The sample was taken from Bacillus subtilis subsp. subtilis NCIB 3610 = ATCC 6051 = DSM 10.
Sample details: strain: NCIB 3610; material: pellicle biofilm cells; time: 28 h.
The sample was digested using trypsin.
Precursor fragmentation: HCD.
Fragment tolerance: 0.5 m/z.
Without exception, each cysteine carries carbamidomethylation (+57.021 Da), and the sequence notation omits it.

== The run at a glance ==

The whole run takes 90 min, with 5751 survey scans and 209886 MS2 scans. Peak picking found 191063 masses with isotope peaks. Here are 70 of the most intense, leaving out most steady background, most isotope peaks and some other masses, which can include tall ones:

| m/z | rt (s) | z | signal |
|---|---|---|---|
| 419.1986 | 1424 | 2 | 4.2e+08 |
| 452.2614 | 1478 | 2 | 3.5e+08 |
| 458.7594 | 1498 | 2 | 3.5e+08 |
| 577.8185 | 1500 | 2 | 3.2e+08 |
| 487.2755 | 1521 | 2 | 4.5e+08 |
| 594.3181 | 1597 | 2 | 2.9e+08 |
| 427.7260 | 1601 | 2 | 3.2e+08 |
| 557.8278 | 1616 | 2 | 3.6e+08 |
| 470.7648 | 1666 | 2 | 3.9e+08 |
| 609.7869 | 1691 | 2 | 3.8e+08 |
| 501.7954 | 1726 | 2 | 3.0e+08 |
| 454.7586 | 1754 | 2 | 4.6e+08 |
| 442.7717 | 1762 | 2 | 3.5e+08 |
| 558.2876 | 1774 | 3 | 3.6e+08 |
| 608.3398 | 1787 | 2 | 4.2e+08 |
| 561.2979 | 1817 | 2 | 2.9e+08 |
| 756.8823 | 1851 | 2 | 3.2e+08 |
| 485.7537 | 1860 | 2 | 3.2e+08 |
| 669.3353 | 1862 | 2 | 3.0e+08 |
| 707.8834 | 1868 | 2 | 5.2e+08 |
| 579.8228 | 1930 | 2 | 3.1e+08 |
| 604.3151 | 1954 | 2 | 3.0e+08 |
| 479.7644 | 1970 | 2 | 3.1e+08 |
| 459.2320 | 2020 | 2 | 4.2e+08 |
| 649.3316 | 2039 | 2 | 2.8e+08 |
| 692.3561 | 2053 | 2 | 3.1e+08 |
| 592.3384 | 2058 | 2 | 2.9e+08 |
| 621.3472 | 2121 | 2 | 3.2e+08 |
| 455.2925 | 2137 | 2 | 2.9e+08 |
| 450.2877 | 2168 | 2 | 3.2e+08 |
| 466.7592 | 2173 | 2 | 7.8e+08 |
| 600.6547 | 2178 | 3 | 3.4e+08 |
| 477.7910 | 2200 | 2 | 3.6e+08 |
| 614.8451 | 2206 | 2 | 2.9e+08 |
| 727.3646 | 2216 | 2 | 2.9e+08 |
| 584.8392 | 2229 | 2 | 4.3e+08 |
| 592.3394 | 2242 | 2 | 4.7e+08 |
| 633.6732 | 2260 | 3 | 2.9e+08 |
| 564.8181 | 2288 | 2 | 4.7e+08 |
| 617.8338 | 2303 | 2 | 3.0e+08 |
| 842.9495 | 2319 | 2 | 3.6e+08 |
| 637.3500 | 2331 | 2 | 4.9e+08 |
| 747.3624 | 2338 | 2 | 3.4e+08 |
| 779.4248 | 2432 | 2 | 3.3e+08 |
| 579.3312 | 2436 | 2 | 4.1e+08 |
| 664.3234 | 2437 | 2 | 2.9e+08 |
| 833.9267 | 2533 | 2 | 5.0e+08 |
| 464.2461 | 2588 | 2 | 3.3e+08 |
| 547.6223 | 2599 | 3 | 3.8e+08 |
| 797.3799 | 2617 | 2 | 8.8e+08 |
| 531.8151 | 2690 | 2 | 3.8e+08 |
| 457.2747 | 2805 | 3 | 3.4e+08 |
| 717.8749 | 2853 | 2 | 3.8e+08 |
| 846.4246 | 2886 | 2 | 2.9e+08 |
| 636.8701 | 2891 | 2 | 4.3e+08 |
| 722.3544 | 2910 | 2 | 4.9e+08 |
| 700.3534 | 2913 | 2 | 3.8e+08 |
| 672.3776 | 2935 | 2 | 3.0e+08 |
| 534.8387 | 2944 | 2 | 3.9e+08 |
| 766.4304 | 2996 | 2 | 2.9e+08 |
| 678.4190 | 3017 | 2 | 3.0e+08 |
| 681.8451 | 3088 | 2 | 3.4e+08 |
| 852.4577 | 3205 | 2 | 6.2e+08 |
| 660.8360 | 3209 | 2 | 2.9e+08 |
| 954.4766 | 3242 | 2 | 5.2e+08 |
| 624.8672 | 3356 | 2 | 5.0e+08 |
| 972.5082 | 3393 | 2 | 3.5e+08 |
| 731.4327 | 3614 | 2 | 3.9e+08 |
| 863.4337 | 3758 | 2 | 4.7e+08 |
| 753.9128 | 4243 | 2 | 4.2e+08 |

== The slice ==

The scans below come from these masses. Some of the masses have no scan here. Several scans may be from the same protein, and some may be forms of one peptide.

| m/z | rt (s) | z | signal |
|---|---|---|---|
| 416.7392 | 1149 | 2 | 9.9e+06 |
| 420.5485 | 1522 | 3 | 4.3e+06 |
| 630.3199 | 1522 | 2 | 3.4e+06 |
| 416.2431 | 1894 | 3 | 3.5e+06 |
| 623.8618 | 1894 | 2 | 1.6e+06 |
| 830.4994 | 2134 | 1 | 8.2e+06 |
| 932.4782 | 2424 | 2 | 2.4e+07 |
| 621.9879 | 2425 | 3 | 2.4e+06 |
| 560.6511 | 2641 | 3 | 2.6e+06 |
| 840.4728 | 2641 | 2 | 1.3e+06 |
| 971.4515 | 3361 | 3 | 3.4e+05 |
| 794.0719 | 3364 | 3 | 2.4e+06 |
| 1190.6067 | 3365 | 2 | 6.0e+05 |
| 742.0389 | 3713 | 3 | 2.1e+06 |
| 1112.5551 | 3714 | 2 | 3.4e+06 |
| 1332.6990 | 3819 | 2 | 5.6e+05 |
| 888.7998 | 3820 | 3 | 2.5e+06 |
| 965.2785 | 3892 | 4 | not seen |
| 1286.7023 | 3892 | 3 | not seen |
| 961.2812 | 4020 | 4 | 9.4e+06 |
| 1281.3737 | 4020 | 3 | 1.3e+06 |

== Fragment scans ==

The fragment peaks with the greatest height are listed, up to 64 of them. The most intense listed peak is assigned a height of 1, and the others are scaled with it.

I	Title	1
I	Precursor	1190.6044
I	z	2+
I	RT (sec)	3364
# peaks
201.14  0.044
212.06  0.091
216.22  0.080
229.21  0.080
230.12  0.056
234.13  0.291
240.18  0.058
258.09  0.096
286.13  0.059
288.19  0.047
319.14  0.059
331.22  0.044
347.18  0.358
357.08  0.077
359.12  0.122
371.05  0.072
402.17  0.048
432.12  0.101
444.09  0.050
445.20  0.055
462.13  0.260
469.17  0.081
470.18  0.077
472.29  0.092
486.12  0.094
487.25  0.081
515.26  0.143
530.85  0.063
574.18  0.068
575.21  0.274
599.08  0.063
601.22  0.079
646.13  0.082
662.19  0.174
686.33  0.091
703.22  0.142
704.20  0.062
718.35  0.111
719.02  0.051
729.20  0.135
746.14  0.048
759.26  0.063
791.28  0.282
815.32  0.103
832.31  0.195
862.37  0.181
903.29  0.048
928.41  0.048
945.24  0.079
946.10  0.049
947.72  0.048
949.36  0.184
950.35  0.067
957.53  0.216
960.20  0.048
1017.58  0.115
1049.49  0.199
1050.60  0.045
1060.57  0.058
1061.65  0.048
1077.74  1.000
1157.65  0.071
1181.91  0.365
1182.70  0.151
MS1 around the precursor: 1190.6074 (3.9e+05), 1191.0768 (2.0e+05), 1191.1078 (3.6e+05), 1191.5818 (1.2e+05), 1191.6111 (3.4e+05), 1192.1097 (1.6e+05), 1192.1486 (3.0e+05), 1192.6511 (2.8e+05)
Best match: RMNIFEASQPNFLEQLDLSK (high)
Source protein: Thiazole synthase (thiG, O31618)
Fragment matches:
m/z 234.13: y2+
m/z 347.18: y3+
m/z 462.13: y4+
m/z 575.21: y5+
m/z 703.22: y6+
m/z 832.31: y7+
m/z 288.19: b2+
m/z 402.17: b3+
m/z 515.26: b4+
m/z 662.19: b5+
m/z 791.28: b6+
m/z 862.37: b7+
m/z 949.36: b8+
m/z 718.35: b12++
m/z 1017.58: b17++
m/z 444.09: y4-H2O+
m/z 445.20: y4-NH3+
m/z 686.33: y6-NH3+
m/z 815.32: y7-NH3+
m/z 928.41: y8-NH3+
m/z 1049.49: a9+
m/z 1181.91: parent-H2O++
m/z 704.20: y6+ 13C
m/z 950.35: b8+ 13C

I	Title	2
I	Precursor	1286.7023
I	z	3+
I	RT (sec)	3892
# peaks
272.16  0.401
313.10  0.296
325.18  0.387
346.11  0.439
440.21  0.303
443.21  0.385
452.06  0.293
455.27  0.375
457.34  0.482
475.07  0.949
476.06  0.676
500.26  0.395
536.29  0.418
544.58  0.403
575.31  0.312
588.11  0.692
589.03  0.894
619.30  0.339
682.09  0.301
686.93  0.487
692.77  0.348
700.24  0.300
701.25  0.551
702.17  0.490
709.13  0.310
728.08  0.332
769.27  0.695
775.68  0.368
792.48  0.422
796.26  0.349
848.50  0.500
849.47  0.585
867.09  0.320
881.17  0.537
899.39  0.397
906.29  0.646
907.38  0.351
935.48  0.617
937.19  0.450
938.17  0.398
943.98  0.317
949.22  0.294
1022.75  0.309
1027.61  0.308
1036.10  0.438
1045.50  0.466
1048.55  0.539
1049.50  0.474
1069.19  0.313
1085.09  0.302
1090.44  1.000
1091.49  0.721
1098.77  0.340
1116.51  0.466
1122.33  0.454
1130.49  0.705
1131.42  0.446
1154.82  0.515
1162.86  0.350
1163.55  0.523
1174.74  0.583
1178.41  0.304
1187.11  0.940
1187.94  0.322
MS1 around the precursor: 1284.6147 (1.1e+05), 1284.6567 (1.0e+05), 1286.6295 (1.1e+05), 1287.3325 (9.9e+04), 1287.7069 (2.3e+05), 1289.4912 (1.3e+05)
Best match: KLEELGVHAIM[Oxidation]PGASPIGSGQGILNPLNLSFIIEQAK (high)
Source protein: Thiazole synthase (thiG, O31618)
Fragment matches:
m/z 346.11: y3+
m/z 475.07: y4+
m/z 588.11: y5+
m/z 701.25: y6+
m/z 848.50: y7+
m/z 935.48: y8+
m/z 1048.55: y9+
m/z 500.26: b4+
m/z 769.27: b7+
m/z 906.29: b8+
m/z 1090.44: b10+
m/z 619.30: b11++
m/z 949.22: y17++ or a9+
m/z 907.38: b8+ 13C
m/z 1091.49: b10+ 13C

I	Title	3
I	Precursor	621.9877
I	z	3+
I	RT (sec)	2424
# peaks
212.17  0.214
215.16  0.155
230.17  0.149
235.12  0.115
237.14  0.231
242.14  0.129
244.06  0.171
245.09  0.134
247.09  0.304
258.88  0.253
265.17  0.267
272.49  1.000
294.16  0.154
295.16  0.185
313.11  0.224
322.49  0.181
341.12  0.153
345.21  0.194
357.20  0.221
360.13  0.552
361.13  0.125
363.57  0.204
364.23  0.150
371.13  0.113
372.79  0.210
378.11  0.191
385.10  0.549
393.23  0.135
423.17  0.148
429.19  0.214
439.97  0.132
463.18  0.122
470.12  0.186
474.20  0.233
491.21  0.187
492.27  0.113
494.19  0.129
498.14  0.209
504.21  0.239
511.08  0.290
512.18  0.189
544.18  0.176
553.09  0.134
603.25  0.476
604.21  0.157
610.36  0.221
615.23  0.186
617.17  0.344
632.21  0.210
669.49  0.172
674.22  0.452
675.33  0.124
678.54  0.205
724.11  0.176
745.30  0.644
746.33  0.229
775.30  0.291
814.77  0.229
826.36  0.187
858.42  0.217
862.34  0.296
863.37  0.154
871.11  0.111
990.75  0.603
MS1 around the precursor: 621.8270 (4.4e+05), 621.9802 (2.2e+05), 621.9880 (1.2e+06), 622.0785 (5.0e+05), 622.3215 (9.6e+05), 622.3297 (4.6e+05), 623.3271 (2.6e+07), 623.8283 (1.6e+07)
Best match: YTLLPNTAGASTAEEAVR (high)
Source protein: Thiazole synthase (thiG, O31618)
Fragment matches:
m/z 345.21: y3+
m/z 474.20: y4+
m/z 603.25: y5+
m/z 674.22: y6+
m/z 775.30: y7+
m/z 862.34: y8+
m/z 378.11: b3+
m/z 491.21: b4+
m/z 247.09: b2-H2O+
m/z 360.13: b3-H2O+
m/z 361.13: b3-H2O+ 13C
m/z 604.21: y5+ 13C
m/z 675.33: y6+ 13C
m/z 863.37: y8+ 13C

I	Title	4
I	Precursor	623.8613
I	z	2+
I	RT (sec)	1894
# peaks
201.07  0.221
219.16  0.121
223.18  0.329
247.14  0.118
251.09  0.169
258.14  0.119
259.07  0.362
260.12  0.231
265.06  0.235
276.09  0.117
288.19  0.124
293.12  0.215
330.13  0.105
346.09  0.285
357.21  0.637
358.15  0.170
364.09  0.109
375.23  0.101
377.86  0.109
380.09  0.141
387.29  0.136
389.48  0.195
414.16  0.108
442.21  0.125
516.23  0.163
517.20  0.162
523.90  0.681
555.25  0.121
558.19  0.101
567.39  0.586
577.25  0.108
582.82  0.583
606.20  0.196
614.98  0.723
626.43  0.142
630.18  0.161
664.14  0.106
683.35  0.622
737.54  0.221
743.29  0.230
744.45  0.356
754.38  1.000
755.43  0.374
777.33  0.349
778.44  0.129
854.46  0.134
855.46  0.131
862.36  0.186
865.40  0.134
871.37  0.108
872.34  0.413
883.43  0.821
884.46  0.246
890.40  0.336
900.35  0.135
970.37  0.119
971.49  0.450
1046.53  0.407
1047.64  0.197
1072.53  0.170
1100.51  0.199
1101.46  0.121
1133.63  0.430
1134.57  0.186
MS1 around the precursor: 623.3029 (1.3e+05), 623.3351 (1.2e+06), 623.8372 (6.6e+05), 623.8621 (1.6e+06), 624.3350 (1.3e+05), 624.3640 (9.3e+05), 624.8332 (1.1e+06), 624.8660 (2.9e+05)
Best match: LSYEAGRIPLK (high)
Source protein: Thiazole synthase (thiG, O31618)
Fragment matches:
m/z 260.12: y2+
m/z 357.21: y3+
m/z 626.43: y5+
m/z 683.35: y6+
m/z 754.38: y7+
m/z 377.86: y7++
m/z 883.43: y8+
m/z 442.21: y8++
m/z 1046.53: y9+
m/z 523.90: y9++
m/z 1133.63: y10+
m/z 567.39: y10++
m/z 201.07: b2+
m/z 364.09: b3+
m/z 777.33: b7+
m/z 890.40: b8+
m/z 1100.51: b10+
m/z 346.09: b3-H2O+
m/z 970.37: b9-NH3+
m/z 1072.53: a10+
m/z 614.98: parent-H2O++
m/z 358.15: y3+ 13C
m/z 755.43: y7+ 13C
m/z 778.44: b7+ 13C
m/z 884.46: y8+ 13C
m/z 1047.64: y9+ 13C
m/z 1101.46: b10+ 13C
m/z 1134.57: y10+ 13C

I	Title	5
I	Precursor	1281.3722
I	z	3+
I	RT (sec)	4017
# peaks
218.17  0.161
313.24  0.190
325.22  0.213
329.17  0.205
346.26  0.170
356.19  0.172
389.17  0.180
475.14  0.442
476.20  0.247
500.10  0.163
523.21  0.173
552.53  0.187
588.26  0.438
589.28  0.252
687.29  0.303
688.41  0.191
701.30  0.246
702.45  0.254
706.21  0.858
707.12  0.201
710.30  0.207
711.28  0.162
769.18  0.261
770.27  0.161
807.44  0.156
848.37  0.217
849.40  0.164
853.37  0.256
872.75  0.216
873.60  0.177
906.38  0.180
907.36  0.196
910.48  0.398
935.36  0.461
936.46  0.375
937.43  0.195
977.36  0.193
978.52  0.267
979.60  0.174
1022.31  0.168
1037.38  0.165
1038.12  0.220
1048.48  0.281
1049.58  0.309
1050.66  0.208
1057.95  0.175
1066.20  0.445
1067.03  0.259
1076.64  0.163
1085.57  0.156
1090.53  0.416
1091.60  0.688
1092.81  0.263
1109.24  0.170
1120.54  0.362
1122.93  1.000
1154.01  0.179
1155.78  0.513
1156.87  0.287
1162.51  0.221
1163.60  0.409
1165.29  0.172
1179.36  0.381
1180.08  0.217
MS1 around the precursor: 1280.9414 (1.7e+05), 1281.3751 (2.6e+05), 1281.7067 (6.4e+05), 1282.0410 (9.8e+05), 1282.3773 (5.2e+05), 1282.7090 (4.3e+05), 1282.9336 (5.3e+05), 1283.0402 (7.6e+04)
Relative to scan 2, the neutral mass is about 15.99 Da lighter. Shared peaks include that scan's b8+, b10+, y4+, y5+, y6+, y7+, y8+ and y9+.
Best match: KLEELGVHAIMPGASPIGSGQGILNPLNLSFIIEQAK (high)
Source protein: Thiazole synthase (thiG, O31618)
Fragment matches:
m/z 218.17: y2+
m/z 475.14: y4+
m/z 588.26: y5+
m/z 701.30: y6+
m/z 848.37: y7+
m/z 935.36: y8+
m/z 1048.48: y9+
m/z 1162.51: y10+
m/z 500.10: b4+
m/z 906.38: b8+
m/z 977.36: b9+
m/z 1090.53: b10+

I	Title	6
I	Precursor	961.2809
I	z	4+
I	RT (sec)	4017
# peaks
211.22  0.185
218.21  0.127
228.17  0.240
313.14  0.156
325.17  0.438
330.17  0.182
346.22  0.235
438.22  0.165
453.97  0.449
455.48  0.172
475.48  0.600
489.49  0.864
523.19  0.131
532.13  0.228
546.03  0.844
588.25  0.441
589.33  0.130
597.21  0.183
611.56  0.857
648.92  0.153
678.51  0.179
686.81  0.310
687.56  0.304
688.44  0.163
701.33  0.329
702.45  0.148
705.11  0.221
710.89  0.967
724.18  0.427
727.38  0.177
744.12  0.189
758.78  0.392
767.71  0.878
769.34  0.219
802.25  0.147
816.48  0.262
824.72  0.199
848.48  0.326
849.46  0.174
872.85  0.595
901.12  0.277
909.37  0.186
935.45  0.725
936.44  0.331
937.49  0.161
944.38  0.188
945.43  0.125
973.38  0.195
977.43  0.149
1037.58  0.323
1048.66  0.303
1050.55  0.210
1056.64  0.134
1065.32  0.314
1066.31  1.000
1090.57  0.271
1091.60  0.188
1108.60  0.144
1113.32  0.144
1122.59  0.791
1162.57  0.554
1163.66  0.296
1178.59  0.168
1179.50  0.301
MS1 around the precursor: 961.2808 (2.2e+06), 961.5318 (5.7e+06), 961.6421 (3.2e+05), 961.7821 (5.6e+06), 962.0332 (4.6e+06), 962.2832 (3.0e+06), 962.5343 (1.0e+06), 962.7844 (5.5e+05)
Same neutral mass as scan 5, in a different charge state and at about the same time. Shared peaks include that scan's b10+, y2+, y5+, y6+, y7+, y8+, y9+ and y10+.
Best match: KLEELGVHAIMPGASPIGSGQGILNPLNLSFIIEQAK (high)
Source protein: Thiazole synthase (thiG, O31618)
Fragment matches:
m/z 218.21: y2+
m/z 346.22: y3+
m/z 588.25: y5+
m/z 701.33: y6+
m/z 848.48: y7+
m/z 935.45: y8+
m/z 1048.66: y9+
m/z 1162.57: y10+
m/z 686.81: y12++
m/z 744.12: y13++
m/z 1050.55: y20++
m/z 769.34: b7+
m/z 453.97: b8++
m/z 977.43: b9+
m/z 489.49: b9++
m/z 1090.57: b10+
m/z 546.03: b10++
m/z 611.56: b11++
m/z 724.18: b14++
m/z 901.12: b18++
m/z 944.38: b19++
m/z 973.38: b20++
m/z 1065.32: b22++
m/z 710.89: b22+++
m/z 1122.59: b23++
m/z 1178.59: b24++
m/z 1056.64: b22-H2O++
m/z 589.33: y5+ 13C
m/z 702.45: y6+ 13C
m/z 849.46: y7+ 13C
m/z 936.44: y8+ 13C
m/z 1091.60: b10+ 13C
m/z 1163.66: y10+ 13C

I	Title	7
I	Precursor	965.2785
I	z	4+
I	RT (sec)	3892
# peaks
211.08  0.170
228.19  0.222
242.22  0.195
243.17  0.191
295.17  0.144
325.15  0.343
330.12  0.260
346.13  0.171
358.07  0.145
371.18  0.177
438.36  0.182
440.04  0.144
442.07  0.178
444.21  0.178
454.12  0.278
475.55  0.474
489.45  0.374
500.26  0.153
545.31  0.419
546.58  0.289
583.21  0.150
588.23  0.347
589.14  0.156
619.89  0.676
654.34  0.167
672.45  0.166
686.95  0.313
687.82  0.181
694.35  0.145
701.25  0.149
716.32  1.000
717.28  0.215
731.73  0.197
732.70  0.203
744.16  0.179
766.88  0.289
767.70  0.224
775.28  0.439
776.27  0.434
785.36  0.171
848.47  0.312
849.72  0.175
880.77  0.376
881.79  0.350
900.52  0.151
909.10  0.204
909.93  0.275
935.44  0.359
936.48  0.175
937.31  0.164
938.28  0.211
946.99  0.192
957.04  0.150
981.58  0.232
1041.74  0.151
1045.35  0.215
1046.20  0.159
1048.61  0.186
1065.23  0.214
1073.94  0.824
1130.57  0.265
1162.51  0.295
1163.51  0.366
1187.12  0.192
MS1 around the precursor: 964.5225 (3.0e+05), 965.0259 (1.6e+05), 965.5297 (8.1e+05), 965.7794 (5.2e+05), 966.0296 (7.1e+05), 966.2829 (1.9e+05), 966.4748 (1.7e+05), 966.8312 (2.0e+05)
Same neutral mass as scan 2, at another charge and at about the same time. Recurring here: scan 2's b4+, y3+, y5+, y6+, y7+, y8+ and y9+.
Best match: KLEELGVHAIM[Oxidation]PGASPIGSGQGILNPLNLSFIIEQAK (high)
Source protein: Thiazole synthase (thiG, O31618)
Fragment matches:
m/z 346.13: y3+
m/z 588.23: y5+
m/z 701.25: y6+
m/z 848.47: y7+
m/z 935.44: y8+
m/z 1048.61: y9+
m/z 1162.51: y10+
m/z 686.95: y12++
m/z 1163.51: y34+++
m/z 242.22: b2+
m/z 371.18: b3+
m/z 500.26: b4+
m/z 489.45: b9++
m/z 731.73: b14++
m/z 775.28: b15++
m/z 880.77: b17++
m/z 909.10: b18++
m/z 1073.94: b22++
m/z 716.32: b22+++
m/z 1130.57: b23++
m/z 1187.12: b24++
m/z 589.14: y5+ 13C
m/z 936.48: y8+ 13C

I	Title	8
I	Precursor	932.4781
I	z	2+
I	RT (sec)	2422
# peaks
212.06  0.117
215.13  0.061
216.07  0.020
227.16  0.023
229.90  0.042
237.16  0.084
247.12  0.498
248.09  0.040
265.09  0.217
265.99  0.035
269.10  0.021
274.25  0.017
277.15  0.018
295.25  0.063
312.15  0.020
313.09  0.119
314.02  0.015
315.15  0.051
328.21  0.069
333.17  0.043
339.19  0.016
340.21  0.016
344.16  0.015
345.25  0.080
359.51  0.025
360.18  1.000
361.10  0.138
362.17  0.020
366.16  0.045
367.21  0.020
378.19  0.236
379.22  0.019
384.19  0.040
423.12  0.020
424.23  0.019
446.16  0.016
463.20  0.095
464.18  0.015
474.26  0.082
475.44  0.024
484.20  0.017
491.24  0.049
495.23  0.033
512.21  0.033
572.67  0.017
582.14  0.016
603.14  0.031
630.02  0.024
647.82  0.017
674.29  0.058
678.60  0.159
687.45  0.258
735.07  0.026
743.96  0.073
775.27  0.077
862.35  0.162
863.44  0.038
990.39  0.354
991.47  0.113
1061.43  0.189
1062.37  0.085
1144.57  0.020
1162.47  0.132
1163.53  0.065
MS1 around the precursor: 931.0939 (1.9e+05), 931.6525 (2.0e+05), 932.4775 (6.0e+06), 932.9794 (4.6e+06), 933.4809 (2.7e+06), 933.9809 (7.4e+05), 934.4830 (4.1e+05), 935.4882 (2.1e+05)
Same neutral mass as scan 3, in a different charge state and at about the same time. The peaks in common include that scan's b3+, b4+, y3+, y4+, y5+ and y8+.
Best match: YTLLPNTAGASTAEEAVR (high)
Source protein: Thiazole synthase (thiG, O31618)
Fragment matches:
m/z 345.25: y3+
m/z 474.26: y4+
m/z 603.14: y5+
m/z 862.35: y8+
m/z 990.39: y10+
m/z 1061.43: y11+
m/z 1162.47: y12+
m/z 687.45: y14++
m/z 743.96: y15++
m/z 265.09: b2+
m/z 378.19: b3+
m/z 491.24: b4+
m/z 328.21: y3-NH3+
m/z 1144.57: y12-H2O+
m/z 247.12: b2-H2O+
m/z 360.18: b3-H2O+
m/z 237.16: a2+
m/z 463.20: a4+
m/z 361.10: b3-H2O+ 13C
m/z 379.22: b3+ 13C
m/z 475.44: y4+ 13C
m/z 863.44: y8+ 13C
m/z 991.47: y10+ 13C
m/z 1062.37: y11+ 13C
m/z 1163.53: y12+ 13C

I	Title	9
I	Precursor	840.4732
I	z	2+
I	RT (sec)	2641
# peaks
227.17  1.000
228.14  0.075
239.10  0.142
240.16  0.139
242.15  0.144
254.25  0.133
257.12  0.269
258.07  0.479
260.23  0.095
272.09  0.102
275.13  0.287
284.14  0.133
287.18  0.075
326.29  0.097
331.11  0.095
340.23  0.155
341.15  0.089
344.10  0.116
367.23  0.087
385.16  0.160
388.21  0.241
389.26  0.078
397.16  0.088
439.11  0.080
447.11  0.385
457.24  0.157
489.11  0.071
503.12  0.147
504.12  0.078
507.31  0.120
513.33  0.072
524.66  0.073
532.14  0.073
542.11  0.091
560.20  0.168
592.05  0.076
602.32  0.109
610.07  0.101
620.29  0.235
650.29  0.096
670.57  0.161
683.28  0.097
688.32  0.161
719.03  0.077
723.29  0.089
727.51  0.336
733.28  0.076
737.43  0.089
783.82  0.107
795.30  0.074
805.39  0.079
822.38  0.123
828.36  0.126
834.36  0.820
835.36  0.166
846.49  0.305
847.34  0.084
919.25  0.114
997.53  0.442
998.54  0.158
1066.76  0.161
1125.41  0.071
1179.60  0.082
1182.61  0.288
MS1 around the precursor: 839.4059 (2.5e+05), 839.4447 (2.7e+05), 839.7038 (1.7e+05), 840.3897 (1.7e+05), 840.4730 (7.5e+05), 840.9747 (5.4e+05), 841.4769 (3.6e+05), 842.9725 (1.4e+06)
Best match: LLLGTGKYPSFDIQK (high)
Source protein: Thiazole synthase (thiG, O31618)
Fragment matches:
m/z 275.13: y2+
m/z 388.21: y3+
m/z 503.12: y4+
m/z 650.29: y5+
m/z 737.43: y6+
m/z 834.36: y7+
m/z 997.53: y8+
m/z 1182.61: y10+
m/z 592.05: y10++
m/z 727.51: y13++
m/z 783.82: y14++
m/z 227.17: b2+
m/z 340.23: b3+
m/z 397.16: b4+
m/z 683.28: b7+
m/z 846.49: b8+
m/z 257.12: y2-H2O+
m/z 258.07: y2-NH3+
m/z 389.26: y3+ 13C
m/z 835.36: y7+ 13C
m/z 847.34: b8+ 13C
m/z 998.54: y8+ 13C

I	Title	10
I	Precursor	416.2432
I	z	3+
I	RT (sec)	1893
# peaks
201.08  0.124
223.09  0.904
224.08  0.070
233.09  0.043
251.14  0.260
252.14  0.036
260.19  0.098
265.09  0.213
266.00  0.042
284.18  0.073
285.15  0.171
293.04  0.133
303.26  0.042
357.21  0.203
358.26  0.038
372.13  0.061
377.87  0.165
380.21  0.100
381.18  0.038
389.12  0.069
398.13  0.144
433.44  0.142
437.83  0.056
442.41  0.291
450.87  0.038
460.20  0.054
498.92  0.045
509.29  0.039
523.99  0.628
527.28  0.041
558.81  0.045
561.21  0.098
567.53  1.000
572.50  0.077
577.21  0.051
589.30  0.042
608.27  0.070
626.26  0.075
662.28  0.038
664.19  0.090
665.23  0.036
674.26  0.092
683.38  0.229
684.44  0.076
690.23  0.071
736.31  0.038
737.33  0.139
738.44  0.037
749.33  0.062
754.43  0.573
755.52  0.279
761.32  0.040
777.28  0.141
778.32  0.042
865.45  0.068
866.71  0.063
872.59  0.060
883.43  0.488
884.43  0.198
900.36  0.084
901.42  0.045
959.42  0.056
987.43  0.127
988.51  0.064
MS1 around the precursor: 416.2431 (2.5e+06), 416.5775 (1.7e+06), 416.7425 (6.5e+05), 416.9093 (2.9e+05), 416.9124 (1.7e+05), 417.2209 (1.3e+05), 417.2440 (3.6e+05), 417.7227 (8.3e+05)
Same neutral mass as scan 4, in a different charge state and at about the same time. Recurring here: that scan's y3+, y6+, y7+, y7++, y8+, y8++, y9++ and y10++.
Best match: LSYEAGRIPLK (high)
Source protein: Thiazole synthase (thiG, O31618)
Fragment matches:
m/z 260.19: y2+
m/z 357.21: y3+
m/z 683.38: y6+
m/z 754.43: y7+
m/z 377.87: y7++
m/z 883.43: y8+
m/z 442.41: y8++
m/z 523.99: y9++
m/z 567.53: y10++
m/z 201.08: b2+
m/z 777.28: b7+
m/z 389.12: b7++
m/z 987.43: b9+
m/z 865.45: y8-H2O+
m/z 433.44: y8-H2O++
m/z 380.21: b7-H2O++
m/z 358.26: y3+ 13C
m/z 684.44: y6+ 13C
m/z 755.52: y7+ 13C
m/z 778.32: b7+ 13C
m/z 884.43: y8+ 13C
m/z 988.51: b9+ 13C

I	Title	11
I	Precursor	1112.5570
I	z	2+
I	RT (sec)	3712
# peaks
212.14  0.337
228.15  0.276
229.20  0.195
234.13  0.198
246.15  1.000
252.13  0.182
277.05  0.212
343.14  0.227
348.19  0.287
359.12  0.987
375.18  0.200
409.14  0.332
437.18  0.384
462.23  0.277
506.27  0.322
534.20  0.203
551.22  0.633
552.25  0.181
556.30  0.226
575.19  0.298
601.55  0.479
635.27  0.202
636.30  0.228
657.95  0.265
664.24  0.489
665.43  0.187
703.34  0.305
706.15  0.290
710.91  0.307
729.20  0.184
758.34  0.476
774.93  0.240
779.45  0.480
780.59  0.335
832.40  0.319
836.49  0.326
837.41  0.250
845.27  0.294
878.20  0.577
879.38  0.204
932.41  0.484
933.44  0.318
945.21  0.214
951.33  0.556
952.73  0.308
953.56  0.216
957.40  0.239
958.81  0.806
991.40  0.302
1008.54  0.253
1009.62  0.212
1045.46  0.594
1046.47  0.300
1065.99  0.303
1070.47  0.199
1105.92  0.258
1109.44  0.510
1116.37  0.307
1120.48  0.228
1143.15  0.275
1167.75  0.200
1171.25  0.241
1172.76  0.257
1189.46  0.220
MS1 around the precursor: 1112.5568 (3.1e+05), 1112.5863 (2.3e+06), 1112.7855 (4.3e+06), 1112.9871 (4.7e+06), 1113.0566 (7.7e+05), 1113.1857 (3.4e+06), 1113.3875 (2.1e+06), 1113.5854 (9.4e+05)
Relative to scan 1, this peptide measures about 156.09 Da lighter. Recurring here: that scan's y2+, y4+, y5+, y6+ and y7+. Shifted by that mass: that scan's b3+ to 246.15 (b2+ here), b4+ to 359.12 (b3+ here), b5+ to 506.27 (b4+ here), b6+ to 635.27 (b5+ here), b7+ to 706.15 (b6+ here).
Best match: MNIFEASQPNFLEQLDLSK (high)
Source protein: Thiazole synthase (thiG, O31618)
Fragment matches:
m/z 234.13: y2+
m/z 462.23: y4+
m/z 575.19: y5+
m/z 703.34: y6+
m/z 832.40: y7+
m/z 246.15: b2+
m/z 359.12: b3+
m/z 506.27: b4+
m/z 635.27: b5+
m/z 706.15: b6+
m/z 228.15: b2-H2O+

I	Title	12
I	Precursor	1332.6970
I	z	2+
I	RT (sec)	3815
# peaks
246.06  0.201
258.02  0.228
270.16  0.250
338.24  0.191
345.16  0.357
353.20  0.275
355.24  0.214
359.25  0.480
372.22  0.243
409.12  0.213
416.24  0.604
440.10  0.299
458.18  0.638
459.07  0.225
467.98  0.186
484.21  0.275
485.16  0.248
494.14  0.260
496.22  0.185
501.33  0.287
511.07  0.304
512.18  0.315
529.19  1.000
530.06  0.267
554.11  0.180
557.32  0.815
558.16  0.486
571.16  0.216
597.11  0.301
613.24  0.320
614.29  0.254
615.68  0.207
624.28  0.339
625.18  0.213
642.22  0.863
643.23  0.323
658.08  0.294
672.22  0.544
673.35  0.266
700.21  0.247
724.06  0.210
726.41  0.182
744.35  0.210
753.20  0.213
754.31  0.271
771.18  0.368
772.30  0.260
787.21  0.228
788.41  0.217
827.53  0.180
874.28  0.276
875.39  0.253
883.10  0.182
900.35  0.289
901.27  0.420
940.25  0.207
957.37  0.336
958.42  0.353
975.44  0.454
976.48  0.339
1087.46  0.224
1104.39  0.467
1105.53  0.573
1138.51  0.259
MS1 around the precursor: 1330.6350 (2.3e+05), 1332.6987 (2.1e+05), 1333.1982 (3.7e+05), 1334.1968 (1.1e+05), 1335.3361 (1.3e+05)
Best match: ASEQLLEEGFIVLPYTSDDVVLAR (high)
Source protein: Thiazole synthase (thiG, O31618)
Fragment matches:
m/z 246.06: y2+
m/z 359.25: y3+
m/z 458.18: y4+
m/z 557.32: y5+
m/z 672.22: y6+
m/z 787.21: y7+
m/z 874.28: y8+
m/z 975.44: y9+
m/z 1138.51: y10+
m/z 883.10: y16++
m/z 416.24: b4+
m/z 529.19: b5+
m/z 642.22: b6+
m/z 771.18: b7+
m/z 900.35: b8+
m/z 957.37: b9+
m/z 1104.39: b10+
m/z 512.18: b5-NH3+
m/z 624.28: b6-H2O+
m/z 754.31: b7-NH3+
m/z 940.25: b9-NH3+
m/z 1087.46: b10-NH3+
m/z 459.07: y4+ 13C
m/z 530.06: b5+ 13C
m/z 643.23: b6+ 13C
m/z 673.35: y6+ 13C
m/z 976.48: y9+ 13C

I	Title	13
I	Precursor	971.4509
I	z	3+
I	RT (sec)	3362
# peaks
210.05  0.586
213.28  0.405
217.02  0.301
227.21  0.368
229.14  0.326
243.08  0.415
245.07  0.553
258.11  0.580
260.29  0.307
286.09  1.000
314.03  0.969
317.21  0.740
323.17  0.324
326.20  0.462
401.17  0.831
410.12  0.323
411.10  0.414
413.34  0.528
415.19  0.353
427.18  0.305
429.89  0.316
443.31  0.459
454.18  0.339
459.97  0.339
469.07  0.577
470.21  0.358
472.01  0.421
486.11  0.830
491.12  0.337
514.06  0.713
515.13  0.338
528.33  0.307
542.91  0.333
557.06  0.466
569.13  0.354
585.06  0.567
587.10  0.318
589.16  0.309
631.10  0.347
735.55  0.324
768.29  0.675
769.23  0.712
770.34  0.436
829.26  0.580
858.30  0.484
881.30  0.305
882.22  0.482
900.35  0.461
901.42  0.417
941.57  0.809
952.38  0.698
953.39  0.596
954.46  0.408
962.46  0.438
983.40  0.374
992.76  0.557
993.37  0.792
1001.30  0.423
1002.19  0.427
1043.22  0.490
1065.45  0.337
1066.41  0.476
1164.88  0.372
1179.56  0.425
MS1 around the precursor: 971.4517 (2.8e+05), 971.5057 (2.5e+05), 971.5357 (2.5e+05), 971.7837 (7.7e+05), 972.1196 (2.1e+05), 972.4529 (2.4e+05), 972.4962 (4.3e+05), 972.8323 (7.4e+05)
Best match: N[Ammonia-loss]GMDLADEVGDETTGDMLLAIHQNIEK (very low)
Source protein: General stress protein 20U (dps, P80879), if the peptide is right
Fragment matches:
m/z 631.10: y5+
m/z 768.29: y6+
m/z 881.30: y7+
m/z 952.38: y8+
m/z 1065.45: y9+
m/z 993.37: y18++
m/z 1164.88: y21++
m/z 286.09: b3+
m/z 514.06: b5+
m/z 585.06: b6+
m/z 829.26: b8+

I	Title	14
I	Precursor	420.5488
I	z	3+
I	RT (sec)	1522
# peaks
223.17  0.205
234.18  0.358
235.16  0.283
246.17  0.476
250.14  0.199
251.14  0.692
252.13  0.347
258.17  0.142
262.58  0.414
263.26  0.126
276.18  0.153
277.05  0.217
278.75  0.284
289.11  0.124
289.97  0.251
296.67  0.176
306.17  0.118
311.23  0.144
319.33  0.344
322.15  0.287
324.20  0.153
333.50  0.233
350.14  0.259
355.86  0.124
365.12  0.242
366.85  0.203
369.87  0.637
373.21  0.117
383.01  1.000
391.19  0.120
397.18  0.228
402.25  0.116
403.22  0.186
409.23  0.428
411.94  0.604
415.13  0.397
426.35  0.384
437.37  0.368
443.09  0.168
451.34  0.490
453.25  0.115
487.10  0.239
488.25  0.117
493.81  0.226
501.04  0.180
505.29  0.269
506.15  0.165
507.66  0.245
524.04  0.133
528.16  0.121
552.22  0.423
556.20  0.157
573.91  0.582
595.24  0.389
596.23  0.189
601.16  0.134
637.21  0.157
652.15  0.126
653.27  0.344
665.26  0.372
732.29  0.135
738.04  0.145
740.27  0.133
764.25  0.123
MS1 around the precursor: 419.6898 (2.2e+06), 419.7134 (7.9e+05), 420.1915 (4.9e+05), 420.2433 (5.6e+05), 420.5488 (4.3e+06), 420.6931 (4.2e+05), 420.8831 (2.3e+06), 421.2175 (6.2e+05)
Best match: LHNYHWYVK (high)
Source protein: General stress protein 20U (dps, P80879)
Fragment matches:
m/z 246.17: y2+
m/z 409.23: y3+
m/z 595.24: y4+
m/z 732.29: y5+
m/z 366.85: y5++
m/z 505.29: y7++
m/z 573.91: y8++
m/z 383.01: y8+++
m/z 251.14: b2+
m/z 365.12: b3+
m/z 528.16: b4+
m/z 665.26: b5+
m/z 426.35: b6++
m/z 507.66: b7++
m/z 391.19: y3-H2O+
m/z 223.17: a2+
m/z 596.23: y4+ 13C

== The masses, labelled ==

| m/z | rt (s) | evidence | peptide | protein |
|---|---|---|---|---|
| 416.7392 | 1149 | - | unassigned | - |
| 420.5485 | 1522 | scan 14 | LHNYHWYVK | dps |
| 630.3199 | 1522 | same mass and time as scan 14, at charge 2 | LHNYHWYVK | dps |
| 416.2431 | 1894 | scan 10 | LSYEAGRIPLK | thiG |
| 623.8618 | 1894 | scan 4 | LSYEAGRIPLK | thiG |
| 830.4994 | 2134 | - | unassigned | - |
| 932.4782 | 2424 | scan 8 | YTLLPNTAGASTAEEAVR | thiG |
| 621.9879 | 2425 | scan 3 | YTLLPNTAGASTAEEAVR | thiG |
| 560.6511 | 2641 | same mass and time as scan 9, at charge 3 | LLLGTGKYPSFDIQK | thiG |
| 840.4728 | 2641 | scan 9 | LLLGTGKYPSFDIQK | thiG |
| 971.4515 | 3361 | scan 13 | N[Ammonia-loss]GMDLADEVGDETTGDMLLAIHQNIEK (only a guess) | dps, if the peptide is right |
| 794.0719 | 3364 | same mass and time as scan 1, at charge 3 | RMNIFEASQPNFLEQLDLSK | thiG |
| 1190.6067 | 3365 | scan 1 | RMNIFEASQPNFLEQLDLSK | thiG |
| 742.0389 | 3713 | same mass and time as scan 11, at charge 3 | MNIFEASQPNFLEQLDLSK | thiG |
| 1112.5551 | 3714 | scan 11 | MNIFEASQPNFLEQLDLSK | thiG |
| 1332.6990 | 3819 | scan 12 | ASEQLLEEGFIVLPYTSDDVVLAR | thiG |
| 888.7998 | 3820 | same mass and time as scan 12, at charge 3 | ASEQLLEEGFIVLPYTSDDVVLAR | thiG |
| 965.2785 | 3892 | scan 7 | KLEELGVHAIM[Oxidation]PGASPIGSGQGILNPLNLSFIIEQAK | thiG |
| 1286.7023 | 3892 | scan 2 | KLEELGVHAIM[Oxidation]PGASPIGSGQGILNPLNLSFIIEQAK | thiG |
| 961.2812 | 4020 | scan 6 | KLEELGVHAIMPGASPIGSGQGILNPLNLSFIIEQAK | thiG |
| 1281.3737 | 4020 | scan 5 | KLEELGVHAIMPGASPIGSGQGILNPLNLSFIIEQAK | thiG |

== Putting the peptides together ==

- Scans 1, 2, 3, 4, 5, 6, 7, 8, 9, 10, 11 and 12: 7 peptides of Thiazole synthase (thiG, O31618). These scans cover residues 15-29, 46-83, 118-178 and 232-242 of its 256 residues.